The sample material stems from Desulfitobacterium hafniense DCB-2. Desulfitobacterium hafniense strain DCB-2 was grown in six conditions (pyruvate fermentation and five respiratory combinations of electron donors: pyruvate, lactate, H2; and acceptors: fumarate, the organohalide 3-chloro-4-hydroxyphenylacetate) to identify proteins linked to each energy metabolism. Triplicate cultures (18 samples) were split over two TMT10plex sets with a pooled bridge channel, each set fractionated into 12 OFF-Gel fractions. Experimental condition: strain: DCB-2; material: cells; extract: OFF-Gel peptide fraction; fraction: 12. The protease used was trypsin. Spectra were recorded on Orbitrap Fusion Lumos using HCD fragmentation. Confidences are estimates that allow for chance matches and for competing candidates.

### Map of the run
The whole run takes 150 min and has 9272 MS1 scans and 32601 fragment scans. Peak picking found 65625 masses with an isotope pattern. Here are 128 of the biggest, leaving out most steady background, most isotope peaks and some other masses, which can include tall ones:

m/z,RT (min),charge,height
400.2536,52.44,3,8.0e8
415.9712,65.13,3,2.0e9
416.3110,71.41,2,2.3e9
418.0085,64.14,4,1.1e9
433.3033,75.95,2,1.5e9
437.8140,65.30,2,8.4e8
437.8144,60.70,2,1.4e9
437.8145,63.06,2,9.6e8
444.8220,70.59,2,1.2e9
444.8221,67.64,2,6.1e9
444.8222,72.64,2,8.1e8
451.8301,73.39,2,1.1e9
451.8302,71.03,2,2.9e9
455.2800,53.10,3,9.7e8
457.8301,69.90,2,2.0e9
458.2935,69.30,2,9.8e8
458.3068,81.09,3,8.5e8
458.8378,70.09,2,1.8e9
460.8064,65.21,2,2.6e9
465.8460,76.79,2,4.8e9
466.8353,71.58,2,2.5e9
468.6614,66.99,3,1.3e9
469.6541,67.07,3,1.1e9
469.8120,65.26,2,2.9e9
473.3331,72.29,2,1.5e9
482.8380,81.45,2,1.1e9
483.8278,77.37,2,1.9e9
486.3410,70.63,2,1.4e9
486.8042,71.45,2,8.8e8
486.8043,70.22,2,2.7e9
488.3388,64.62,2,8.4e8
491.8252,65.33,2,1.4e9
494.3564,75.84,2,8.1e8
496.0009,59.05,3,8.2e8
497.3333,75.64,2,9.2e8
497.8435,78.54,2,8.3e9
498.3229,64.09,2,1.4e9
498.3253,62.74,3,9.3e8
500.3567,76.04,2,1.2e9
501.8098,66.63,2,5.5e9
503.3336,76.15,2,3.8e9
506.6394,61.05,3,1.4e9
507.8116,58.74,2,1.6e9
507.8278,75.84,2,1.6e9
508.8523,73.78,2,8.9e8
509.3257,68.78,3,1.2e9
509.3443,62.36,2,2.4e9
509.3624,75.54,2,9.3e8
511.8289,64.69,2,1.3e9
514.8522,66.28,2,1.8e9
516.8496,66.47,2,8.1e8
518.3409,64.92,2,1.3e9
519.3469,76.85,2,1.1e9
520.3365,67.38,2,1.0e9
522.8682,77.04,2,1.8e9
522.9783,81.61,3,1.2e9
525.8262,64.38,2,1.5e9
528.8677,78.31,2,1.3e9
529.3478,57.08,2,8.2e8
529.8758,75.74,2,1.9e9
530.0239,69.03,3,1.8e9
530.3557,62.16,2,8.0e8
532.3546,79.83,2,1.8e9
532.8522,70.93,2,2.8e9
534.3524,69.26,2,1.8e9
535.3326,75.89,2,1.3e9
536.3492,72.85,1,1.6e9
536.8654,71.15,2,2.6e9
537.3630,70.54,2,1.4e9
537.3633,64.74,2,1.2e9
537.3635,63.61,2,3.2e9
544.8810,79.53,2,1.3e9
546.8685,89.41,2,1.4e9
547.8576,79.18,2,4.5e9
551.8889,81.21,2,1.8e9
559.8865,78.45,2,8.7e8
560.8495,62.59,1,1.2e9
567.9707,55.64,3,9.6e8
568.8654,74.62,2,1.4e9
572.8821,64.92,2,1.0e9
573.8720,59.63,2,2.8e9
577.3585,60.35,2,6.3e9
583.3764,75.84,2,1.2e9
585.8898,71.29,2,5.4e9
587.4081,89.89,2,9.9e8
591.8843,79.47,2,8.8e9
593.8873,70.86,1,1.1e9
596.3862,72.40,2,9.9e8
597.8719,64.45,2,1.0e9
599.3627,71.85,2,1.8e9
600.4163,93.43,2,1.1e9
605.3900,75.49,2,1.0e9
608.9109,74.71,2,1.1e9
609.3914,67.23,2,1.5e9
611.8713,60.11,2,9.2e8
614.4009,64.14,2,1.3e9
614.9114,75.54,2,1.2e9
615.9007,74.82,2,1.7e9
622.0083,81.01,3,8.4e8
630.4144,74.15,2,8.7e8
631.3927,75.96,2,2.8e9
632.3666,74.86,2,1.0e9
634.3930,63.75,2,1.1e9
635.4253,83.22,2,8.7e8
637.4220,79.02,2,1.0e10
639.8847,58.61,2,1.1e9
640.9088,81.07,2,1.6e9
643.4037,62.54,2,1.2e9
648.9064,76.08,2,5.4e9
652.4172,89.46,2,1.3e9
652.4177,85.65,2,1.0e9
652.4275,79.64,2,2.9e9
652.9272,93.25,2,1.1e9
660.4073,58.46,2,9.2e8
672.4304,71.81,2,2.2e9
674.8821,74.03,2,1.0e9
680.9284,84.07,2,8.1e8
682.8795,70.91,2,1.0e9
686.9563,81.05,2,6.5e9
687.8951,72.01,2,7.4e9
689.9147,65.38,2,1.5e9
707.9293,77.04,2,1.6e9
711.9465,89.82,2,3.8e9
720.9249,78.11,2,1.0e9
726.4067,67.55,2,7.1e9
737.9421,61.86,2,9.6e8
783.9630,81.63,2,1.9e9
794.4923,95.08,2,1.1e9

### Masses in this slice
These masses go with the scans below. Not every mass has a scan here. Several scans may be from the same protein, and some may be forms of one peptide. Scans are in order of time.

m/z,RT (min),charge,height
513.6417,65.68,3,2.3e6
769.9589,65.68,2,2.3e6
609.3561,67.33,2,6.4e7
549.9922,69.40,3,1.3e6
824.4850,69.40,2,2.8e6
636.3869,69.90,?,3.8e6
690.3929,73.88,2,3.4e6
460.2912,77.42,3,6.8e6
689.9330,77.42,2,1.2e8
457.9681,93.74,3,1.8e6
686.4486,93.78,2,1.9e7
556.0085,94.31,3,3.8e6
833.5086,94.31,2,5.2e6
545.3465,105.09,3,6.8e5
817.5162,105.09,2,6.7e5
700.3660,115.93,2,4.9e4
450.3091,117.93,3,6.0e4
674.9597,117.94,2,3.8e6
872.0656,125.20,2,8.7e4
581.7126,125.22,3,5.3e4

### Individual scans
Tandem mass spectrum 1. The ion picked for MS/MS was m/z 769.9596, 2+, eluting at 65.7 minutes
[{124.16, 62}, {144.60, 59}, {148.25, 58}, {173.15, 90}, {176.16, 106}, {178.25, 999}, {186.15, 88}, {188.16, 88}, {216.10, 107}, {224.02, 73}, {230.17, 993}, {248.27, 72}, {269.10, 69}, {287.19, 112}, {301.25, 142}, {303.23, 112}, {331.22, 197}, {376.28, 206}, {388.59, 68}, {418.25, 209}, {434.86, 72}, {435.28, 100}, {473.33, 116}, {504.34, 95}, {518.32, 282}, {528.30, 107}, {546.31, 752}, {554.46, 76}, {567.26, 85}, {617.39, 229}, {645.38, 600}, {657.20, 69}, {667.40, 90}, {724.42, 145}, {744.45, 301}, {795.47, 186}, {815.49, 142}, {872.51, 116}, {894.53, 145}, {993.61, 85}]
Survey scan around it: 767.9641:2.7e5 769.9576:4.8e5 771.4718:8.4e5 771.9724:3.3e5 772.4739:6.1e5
Sequence: [TMT6plex]-TSQVVAGYQK[TMT6plex] - 99%
Annotated peaks:
ion	m/z
intact tag	230.17
b3	546.31
b4	645.38
b5	744.45
a3	518.32
a4	617.39
b2	418.25
y1	376.28
b1	331.22
y5	795.47
y6	894.53
y4	724.42
b6	815.49
b7	872.51
a1	303.23
b3-H2O	528.30
internal SQ	216.10
y2	504.34
y3	667.40
y7	993.61

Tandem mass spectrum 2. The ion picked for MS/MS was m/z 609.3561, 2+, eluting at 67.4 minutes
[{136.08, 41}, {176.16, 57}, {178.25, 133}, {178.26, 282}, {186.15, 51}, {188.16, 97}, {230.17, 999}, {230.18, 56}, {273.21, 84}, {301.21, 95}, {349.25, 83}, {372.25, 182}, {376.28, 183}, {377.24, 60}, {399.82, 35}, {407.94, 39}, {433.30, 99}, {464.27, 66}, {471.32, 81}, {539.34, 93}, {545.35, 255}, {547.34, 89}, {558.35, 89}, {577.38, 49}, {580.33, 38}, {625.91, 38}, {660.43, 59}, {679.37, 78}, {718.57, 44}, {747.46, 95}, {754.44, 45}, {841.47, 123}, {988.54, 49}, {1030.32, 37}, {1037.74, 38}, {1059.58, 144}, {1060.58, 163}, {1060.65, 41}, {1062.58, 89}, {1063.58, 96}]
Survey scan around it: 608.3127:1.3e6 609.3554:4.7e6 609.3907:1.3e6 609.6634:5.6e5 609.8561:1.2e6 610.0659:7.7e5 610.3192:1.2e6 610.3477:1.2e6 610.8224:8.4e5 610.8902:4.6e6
Sequence: [TMT6plex]-FSGSAYK[TMT6plex] - 90%
Annotated peaks:
ion	m/z
intact tag	230.17
y1	376.28
y6	841.47
y2	539.34
a1	349.25
b5	679.37
b2	464.27
b1	377.24
y5	754.44
imm. Y	136.08
Likely also present: [TMT6plex]-AAVSLNGK[TMT6plex] (2+), giving b2 372.25, y2 433.30, b3 471.32, y3 547.34, b4 558.35, y4 660.43, y5 747.46

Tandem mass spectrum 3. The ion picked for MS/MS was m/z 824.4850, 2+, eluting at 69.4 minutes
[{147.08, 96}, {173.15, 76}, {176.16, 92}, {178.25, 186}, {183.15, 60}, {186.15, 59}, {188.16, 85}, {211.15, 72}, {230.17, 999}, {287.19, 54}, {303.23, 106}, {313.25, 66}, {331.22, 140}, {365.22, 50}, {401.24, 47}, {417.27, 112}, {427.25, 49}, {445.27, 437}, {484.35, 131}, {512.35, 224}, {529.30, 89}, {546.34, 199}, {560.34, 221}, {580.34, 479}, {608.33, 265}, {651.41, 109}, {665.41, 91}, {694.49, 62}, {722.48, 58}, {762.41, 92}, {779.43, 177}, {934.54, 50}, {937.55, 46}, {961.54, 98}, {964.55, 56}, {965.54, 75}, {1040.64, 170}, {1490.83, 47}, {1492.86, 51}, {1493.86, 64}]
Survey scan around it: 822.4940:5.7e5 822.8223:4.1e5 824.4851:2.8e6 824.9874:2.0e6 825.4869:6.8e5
Sequence: [TMT6plex]-TNYPGK[TMT6plex]PLTAQ - 99%
Annotated peaks:
ion	m/z
intact tag	230.17
a3	580.34
b2	445.27
b3	608.33
internal PGK[TMT6plex]	512.35
b6++	560.34
y8	1040.64
b1	331.22
a2	417.27
a1	303.23
y1	147.08
b5	762.41
b8++	665.41
y5	529.30
internal PL	211.15
internal PL-CO	183.15
internal PGK[TMT6plex]PL	722.48
b2-H2O	427.25

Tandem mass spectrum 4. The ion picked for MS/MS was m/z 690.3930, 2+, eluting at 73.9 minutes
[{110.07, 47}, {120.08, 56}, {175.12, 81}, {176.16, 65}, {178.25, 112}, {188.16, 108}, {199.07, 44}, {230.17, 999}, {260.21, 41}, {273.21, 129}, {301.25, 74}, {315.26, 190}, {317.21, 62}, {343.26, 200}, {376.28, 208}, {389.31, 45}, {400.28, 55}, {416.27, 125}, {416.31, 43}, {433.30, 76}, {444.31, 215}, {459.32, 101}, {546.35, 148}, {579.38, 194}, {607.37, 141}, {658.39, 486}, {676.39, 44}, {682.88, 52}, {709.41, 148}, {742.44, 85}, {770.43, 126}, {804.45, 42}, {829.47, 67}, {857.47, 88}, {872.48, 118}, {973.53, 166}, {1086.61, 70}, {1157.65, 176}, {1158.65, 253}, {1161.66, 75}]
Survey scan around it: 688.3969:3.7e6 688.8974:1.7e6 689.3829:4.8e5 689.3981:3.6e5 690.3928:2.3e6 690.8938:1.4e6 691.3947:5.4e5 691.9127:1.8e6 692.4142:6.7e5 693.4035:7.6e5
Sequence: [TMT6plex]-LTYYSM[Oxidation]K[TMT6plex] - 99%
Annotated peaks:
ion	m/z
intact tag	230.17
precursor-CH4SO++	658.39
b2	444.31
y1	376.28
b1	343.26
a3	579.38
a1	315.26
y6-CH4SO	973.53
y3-CH4SO	546.35
y4-CH4SO	709.41
b3	607.37
b4	770.43
y5-CH4SO	872.48
y2-CH4SO	459.32
b5	857.47
a4	742.44
a5	829.47
a2	416.31

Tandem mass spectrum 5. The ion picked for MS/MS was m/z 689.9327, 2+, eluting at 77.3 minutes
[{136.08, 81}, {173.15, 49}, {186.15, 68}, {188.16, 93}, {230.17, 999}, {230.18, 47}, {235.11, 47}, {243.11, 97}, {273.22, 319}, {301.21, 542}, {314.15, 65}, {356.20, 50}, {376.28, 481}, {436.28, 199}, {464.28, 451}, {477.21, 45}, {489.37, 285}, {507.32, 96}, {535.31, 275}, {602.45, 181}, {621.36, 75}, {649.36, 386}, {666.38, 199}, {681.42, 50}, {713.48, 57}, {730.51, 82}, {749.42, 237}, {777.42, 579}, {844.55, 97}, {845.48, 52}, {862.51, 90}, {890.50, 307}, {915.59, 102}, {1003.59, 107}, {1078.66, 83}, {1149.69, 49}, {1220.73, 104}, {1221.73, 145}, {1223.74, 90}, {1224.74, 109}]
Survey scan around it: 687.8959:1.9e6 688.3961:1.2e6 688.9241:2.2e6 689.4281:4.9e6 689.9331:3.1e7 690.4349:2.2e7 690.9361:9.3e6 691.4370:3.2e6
Sequence: [TMT6plex]-AYANQLIK[TMT6plex] - 99%
Annotated peaks:
ion	m/z
intact tag	230.17
b5	777.42
b1	301.21
y1	376.28
b2	464.28
b4	649.36
a1	273.22
b6	890.50
y2	489.37
b3	535.31
a5	749.42
a2	436.28
y3	602.45
b7	1003.59
y6	915.59
internal NQ	243.11
y5	844.55
a3	507.32
a6	862.51
y7	1078.66
y4	730.51
imm. Y	136.08
a4	621.36
internal ANQ	314.15
y4-NH3	713.48
internal NQL	356.20
precursor-NH3++	681.42
internal YA	235.11
internal YANQ	477.21

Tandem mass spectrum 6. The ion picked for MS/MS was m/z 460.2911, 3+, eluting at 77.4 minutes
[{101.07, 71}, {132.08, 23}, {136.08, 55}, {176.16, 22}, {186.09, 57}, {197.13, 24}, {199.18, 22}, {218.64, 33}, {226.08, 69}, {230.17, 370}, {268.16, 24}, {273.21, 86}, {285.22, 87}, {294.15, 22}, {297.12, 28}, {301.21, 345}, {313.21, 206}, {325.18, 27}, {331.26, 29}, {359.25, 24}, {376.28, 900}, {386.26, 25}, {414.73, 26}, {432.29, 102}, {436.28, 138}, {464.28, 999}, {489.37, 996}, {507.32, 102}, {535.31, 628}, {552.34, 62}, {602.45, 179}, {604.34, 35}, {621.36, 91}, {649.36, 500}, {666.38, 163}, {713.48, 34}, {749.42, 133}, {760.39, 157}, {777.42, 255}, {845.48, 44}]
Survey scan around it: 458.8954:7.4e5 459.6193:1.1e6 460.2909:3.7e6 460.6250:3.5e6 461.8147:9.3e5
Same neutral mass as scan 5, at another charge and at about the same time. Shared peaks include that scan's b1, b2, b3, b4, b5, y1, y2 and y3.
Sequence: [TMT6plex]-AYANQLIK[TMT6plex] - 99%
Annotated peaks:
ion	m/z
b2	464.28
y2	489.37
y1	376.28
b3	535.31
b4	649.36
intact tag	230.17
b1	301.21
b5	777.42
y3	602.45
b5-NH3	760.39
a2	436.28
a5	749.42
a3	507.32
a4	621.36
a1	273.21
imm. Q	101.07
internal AN	186.09
imm. Y	136.08
y4-NH3	713.48
y1-NH3	359.25

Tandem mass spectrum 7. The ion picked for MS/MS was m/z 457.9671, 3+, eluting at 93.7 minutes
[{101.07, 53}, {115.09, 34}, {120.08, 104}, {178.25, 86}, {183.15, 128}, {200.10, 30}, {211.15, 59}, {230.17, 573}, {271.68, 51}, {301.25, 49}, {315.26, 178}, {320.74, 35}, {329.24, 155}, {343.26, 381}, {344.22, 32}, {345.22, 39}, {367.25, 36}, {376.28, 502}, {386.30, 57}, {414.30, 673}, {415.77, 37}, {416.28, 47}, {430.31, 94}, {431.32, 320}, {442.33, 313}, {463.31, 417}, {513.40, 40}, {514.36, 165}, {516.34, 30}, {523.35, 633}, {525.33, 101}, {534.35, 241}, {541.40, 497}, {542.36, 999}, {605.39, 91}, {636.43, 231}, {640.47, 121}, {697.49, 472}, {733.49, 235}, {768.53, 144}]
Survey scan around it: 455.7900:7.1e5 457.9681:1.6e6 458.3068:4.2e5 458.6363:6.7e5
Sequence: [TMT6plex]-IAQPPLFK[TMT6plex] - 99%
Annotated peaks:
ion	m/z
b3	542.36
b2	414.30
y2	523.35
intact tag	230.17
y1	376.28
b1	343.26
y4	733.49
y3	636.43
a1	315.26
a3	514.36
internal PL-CO	183.15
imm. F	120.08
b3-NH3	525.33
internal PL	211.15
a2	386.30
imm. Q	101.07
y5++	415.77
y4++	367.25
internal AQ	200.10

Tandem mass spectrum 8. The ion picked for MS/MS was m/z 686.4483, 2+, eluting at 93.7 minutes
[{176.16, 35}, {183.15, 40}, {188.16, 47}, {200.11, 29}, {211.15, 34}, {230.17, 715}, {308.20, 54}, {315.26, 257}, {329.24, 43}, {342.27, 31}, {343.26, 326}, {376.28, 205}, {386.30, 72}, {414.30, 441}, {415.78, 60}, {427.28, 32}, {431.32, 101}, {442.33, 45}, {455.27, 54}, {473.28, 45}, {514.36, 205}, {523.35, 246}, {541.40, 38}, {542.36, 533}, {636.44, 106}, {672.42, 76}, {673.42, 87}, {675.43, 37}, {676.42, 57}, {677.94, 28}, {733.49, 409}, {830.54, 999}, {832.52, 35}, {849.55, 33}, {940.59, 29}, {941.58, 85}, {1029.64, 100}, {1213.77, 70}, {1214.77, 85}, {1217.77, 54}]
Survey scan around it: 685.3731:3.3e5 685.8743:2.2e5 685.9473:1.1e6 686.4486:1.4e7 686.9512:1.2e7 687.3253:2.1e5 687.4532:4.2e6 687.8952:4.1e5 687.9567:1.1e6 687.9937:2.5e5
The same neutral mass as scan 7, at another charge and at about the same time. Shared peaks include that scan's b1, b2, b3, y1, y2, y3, y4 and y5++.
Sequence: [TMT6plex]-IAQPPLFK[TMT6plex] - 99%
Annotated peaks:
ion	m/z
y5	830.54
intact tag	230.17
b3	542.36
b2	414.30
y4	733.49
b1	343.26
a1	315.26
y2	523.35
a3	514.36
y1	376.28
y3	636.44
y7	1029.64
y6-NH3	941.58
a2	386.30
y5++	415.78
internal PPLF	455.27
internal PPL	308.20
internal PL-CO	183.15
b6-NH3	832.52
internal PL	211.15
b6	849.55
internal AQ	200.11
precursor-NH3++	677.94

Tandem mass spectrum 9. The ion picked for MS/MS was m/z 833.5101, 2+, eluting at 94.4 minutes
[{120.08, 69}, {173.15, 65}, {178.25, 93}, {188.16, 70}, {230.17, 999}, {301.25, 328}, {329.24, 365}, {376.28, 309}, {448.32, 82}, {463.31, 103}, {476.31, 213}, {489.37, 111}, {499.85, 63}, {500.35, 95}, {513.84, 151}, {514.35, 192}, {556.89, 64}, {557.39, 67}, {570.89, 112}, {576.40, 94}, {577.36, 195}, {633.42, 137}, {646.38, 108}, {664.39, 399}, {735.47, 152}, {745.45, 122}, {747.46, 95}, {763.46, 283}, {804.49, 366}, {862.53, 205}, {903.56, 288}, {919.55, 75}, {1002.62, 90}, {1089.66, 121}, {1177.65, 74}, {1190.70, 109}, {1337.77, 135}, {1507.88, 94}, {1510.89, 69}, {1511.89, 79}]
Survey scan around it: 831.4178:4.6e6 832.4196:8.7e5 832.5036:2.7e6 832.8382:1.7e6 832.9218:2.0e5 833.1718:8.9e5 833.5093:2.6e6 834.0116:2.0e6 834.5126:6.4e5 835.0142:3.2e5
Sequence: [TMT6plex]-VFTSVVGNGSLK[TMT6plex] - 99%
Annotated peaks:
ion	m/z
intact tag	230.17
b4	664.39
y6	804.49
b1	329.24
a1	301.25
y1	376.28
y7	903.56
b5	763.46
b2	476.31
b6	862.53
b3	577.36
a5	735.47
y4	633.42
y11	1337.77
b5-H2O	745.45
y9	1089.66
y2	489.37
y10	1190.70
b4-H2O	646.38
y5	747.46
y3	576.40
y8	1002.62
a2	448.32
b7	919.55
b10	1177.65
imm. F	120.08

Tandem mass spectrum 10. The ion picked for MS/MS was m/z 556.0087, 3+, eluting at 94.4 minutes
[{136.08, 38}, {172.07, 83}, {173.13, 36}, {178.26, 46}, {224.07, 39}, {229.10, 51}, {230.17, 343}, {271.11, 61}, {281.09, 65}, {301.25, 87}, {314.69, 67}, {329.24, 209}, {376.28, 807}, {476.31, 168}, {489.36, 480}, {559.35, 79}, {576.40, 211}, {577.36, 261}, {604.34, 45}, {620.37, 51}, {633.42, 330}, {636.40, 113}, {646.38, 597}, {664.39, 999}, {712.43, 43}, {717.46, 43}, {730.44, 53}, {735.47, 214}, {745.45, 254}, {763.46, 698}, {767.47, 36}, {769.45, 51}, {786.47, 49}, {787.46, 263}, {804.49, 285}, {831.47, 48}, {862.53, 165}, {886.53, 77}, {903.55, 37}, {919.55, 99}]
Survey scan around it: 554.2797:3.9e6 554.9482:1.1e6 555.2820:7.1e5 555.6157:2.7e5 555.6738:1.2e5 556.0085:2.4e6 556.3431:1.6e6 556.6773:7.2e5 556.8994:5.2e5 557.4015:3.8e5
Same neutral mass as scan 9, at another charge and at about the same time. The peaks in common include that scan's b6, b7, y1, y2, y3, y4, y6 and y7.
Sequence: [TMT6plex]-VFTSVVGNGSLK[TMT6plex] - 99%
Annotated peaks:
ion	m/z
b4	664.39
y1	376.28
b5	763.46
b4-H2O	646.38
y2	489.36
intact tag	230.17
y4	633.42
y6	804.49
y6-NH3	787.46
b3	577.36
b5-H2O	745.45
a5	735.47
y3	576.40
b1	329.24
b2	476.31
b6	862.53
a4	636.40
b7	919.55
a1	301.25
internal GN	172.07
b3-H2O	559.35
y7-NH3	886.53
y5-NH3	730.44
internal GNG	229.10
y6-H2O	786.47
y7	903.55

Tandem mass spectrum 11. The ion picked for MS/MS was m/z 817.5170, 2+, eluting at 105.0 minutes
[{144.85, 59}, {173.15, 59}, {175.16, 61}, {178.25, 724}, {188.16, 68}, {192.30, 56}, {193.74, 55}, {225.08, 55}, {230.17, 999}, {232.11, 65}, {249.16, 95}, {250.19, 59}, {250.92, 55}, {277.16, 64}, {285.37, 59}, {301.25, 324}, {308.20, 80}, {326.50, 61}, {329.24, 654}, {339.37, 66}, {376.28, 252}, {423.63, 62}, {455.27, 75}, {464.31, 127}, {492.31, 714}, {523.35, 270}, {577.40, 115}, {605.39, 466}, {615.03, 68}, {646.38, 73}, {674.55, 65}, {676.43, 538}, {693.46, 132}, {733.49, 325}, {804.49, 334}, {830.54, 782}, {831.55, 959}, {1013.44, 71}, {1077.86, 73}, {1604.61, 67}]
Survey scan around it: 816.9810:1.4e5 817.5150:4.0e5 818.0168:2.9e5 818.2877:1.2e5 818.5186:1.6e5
Against scan 8, the neutral mass is about 262.14 Da heavier. Recurring here: that scan's y1, y2, y4 and y5. Shifted by that mass: scan 8's b1 to 605.39 (b3 here), b2 to 676.43 (b4 here), b3 to 804.49 (b5 here).
Sequence: [TMT6plex]-VYIAQPPLFK[TMT6plex] - 99%
Annotated peaks:
ion	m/z
intact tag	230.17
y5	830.54
b2	492.31
b1	329.24
b4	676.43
b3	605.39
b5	804.49
y4	733.49
a1	301.25
y2	523.35
y1	376.28
a2	464.31
a3	577.40
internal YI-CO	249.16
internal PPL	308.20
internal PPLF	455.27
internal YI	277.16

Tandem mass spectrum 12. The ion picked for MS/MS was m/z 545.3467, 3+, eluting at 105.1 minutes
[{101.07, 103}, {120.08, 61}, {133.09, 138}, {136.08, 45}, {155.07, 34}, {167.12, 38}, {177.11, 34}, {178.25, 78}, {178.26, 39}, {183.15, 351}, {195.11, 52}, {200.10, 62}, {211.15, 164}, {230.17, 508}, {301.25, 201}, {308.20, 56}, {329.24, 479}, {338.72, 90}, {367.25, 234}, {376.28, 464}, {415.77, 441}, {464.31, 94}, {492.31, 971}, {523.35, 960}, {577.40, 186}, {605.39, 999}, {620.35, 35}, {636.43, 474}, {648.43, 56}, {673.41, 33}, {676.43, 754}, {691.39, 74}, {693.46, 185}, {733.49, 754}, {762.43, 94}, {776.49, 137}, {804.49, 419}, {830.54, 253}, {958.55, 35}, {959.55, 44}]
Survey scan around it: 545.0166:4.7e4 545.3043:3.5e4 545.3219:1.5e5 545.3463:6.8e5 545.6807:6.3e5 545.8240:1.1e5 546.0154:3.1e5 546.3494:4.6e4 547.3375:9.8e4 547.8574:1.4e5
Same neutral mass as scan 11, in a different charge state and at about the same time. Recurring here: scan 11's b2, b3, b4, b5, y1, y2, y4 and y5.
Sequence: [TMT6plex]-VYIAQPPLFK[TMT6plex] - 99%
Annotated peaks:
ion	m/z
b3	605.39
b2	492.31
y2	523.35
y4	733.49
b4	676.43
intact tag	230.17
b1	329.24
y3	636.43
y1	376.28
y5++	415.77
b5	804.49
internal PL-CO	183.15
y5	830.54
y4++	367.25
a1	301.25
a3	577.40
internal PL	211.15
a5	776.49
imm. Q	101.07
a2	464.31
internal AQ	200.10
imm. F	120.08
internal PPL	308.20
a4	648.43
internal PP	195.11
imm. Y	136.08
internal PP-CO	167.12

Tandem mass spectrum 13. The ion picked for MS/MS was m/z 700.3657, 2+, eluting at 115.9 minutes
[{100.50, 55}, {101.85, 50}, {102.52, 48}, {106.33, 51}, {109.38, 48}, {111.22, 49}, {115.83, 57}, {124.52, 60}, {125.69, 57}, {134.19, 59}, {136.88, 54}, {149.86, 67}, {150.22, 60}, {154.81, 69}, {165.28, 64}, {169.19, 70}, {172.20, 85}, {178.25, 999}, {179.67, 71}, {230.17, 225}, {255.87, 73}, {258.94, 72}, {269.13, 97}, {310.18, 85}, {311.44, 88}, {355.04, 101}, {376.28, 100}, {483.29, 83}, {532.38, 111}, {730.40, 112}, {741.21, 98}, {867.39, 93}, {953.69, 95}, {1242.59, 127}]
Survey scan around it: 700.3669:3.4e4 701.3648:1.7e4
Sequence: no peptide assigned

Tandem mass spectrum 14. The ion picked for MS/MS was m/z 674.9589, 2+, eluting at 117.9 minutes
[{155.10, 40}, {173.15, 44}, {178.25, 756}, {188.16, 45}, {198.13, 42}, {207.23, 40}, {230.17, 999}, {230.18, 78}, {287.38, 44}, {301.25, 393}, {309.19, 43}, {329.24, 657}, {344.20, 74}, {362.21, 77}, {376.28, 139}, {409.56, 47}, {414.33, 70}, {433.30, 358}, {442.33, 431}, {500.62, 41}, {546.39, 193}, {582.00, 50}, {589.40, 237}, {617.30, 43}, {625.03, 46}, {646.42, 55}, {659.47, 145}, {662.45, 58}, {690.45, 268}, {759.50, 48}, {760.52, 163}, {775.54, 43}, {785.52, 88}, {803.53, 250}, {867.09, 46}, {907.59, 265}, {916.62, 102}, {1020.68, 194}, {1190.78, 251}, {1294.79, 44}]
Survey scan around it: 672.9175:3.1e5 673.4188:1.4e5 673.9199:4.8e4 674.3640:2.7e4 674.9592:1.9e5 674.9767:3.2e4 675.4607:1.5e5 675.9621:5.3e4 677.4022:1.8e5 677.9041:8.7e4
Sequence: [TMT6plex]-VIFTLIGK[TMT6plex] - 99%
Annotated peaks:
ion	m/z
intact tag	230.17
b1	329.24
b2	442.33
a1	301.25
y2	433.30
b4	690.45
y6	907.59
b5	803.53
b3	589.40
y7	1020.68
y3	546.39
y5	760.52
y4	659.47
y1	376.28
b6	916.62
b5-H2O	785.52
internal IFT	362.21
internal IFT-H2O	344.20
a2	414.33
a4	662.45
a5	775.54

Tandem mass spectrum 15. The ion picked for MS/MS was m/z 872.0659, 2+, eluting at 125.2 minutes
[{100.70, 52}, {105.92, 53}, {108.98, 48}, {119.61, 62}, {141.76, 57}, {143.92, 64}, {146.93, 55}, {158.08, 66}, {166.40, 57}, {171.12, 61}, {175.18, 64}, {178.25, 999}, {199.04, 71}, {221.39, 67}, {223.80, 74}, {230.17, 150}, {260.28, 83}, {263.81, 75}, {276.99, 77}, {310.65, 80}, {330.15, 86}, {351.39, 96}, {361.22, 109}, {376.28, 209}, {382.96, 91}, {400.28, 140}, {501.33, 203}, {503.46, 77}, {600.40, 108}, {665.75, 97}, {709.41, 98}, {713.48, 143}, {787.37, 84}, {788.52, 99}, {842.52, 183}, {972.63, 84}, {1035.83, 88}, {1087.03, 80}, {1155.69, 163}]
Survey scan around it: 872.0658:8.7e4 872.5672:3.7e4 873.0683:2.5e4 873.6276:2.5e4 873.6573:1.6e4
Sequence: [TMT6plex]-GLTVLELAELVK[TMT6plex] - 99%
Annotated peaks:
ion	m/z
y1	376.28
b3	501.33
b6	842.52
b9	1155.69
intact tag	230.17
b5	713.48
b2	400.28
b4	600.40
y5	788.52

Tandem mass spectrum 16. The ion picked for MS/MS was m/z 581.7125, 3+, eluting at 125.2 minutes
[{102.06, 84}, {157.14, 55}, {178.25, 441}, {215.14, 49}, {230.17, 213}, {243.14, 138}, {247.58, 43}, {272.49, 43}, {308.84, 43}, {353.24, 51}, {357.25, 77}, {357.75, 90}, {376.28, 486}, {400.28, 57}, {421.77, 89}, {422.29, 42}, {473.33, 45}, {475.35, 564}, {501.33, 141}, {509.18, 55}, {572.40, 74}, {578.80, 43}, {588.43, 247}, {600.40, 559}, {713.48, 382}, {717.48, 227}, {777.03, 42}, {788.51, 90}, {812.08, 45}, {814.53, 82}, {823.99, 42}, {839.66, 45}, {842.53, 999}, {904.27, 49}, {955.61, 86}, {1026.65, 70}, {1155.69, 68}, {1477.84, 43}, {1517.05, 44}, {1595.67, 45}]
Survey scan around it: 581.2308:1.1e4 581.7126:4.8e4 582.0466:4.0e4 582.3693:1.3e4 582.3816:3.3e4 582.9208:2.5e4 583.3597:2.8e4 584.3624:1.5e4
The same neutral mass as scan 15, at another charge and at about the same time. Shared peaks include scan 15's b2, b3, b4, b5, b6, b9, y1 and y5.
Sequence: [TMT6plex]-GLTVLELAELVK[TMT6plex] - 99%
Annotated peaks:
ion	m/z
b6	842.53
y2	475.35
b4	600.40
y1	376.28
b5	713.48
y3	588.43
y4	717.48
intact tag	230.17
b3	501.33
internal LE	243.14
y5	788.51
b7	955.61
imm. E	102.06
a6	814.53
a4	572.40
b8	1026.65
b9	1155.69
b2	400.28
internal LT	215.14
a3	473.33

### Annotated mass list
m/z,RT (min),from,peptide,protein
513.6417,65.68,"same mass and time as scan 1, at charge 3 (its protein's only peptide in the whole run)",[TMT6plex]-TSQVVAGYQK[TMT6plex],"Transcriptional regulator, CdaR (B8G125) (rests on one peptide)"
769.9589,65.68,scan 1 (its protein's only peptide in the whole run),[TMT6plex]-TSQVVAGYQK[TMT6plex],"Transcriptional regulator, CdaR (B8G125) (rests on one peptide)"
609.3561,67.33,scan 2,[TMT6plex]-FSGSAYK[TMT6plex],gyrB
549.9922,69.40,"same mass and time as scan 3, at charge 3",[TMT6plex]-TNYPGK[TMT6plex]PLTAQ,Prokaryotic membrane lipoprotein lipid attachment site profile (B8FVQ8)
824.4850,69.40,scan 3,[TMT6plex]-TNYPGK[TMT6plex]PLTAQ,Prokaryotic membrane lipoprotein lipid attachment site profile (B8FVQ8)
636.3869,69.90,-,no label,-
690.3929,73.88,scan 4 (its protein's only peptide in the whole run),[TMT6plex]-LTYYSM[Oxidation]K[TMT6plex],mcsB (rests on one peptide)
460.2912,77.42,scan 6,[TMT6plex]-AYANQLIK[TMT6plex],Prokaryotic membrane lipoprotein lipid attachment site profile (B8FVQ8)
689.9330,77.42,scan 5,[TMT6plex]-AYANQLIK[TMT6plex],Prokaryotic membrane lipoprotein lipid attachment site profile (B8FVQ8)
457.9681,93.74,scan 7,[TMT6plex]-IAQPPLFK[TMT6plex],gyrB
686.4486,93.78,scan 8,[TMT6plex]-IAQPPLFK[TMT6plex],gyrB
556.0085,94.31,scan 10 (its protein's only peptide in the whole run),[TMT6plex]-VFTSVVGNGSLK[TMT6plex],Inner-membrane translocator (B8G0I3) (rests on one peptide)
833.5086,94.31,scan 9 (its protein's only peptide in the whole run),[TMT6plex]-VFTSVVGNGSLK[TMT6plex],Inner-membrane translocator (B8G0I3) (rests on one peptide)
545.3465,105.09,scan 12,[TMT6plex]-VYIAQPPLFK[TMT6plex],gyrB
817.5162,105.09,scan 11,[TMT6plex]-VYIAQPPLFK[TMT6plex],gyrB
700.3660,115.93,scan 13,no label,-
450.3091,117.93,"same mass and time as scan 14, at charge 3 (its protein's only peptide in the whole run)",[TMT6plex]-VIFTLIGK[TMT6plex],cas1 (rests on one peptide)
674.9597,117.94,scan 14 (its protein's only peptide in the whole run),[TMT6plex]-VIFTLIGK[TMT6plex],cas1 (rests on one peptide)
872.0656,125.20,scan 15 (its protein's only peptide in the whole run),[TMT6plex]-GLTVLELAELVK[TMT6plex],rplL (rests on one peptide)
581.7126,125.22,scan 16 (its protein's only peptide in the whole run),[TMT6plex]-GLTVLELAELVK[TMT6plex],rplL (rests on one peptide)

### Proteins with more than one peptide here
- Scans 2, 7, 8, 11 and 12: 3 peptides of DNA gyrase subunit B (gyrB, B8FXX0). These scans cover residues 114-120 and 537-546 of its 644 residues.
- Scans 3, 5 and 6: 2 peptides of Prokaryotic membrane lipoprotein lipid attachment site profile (Dhaf_4456, B8FVQ8). These scans cover residues 100-107 and 115-125 of its 140 residues.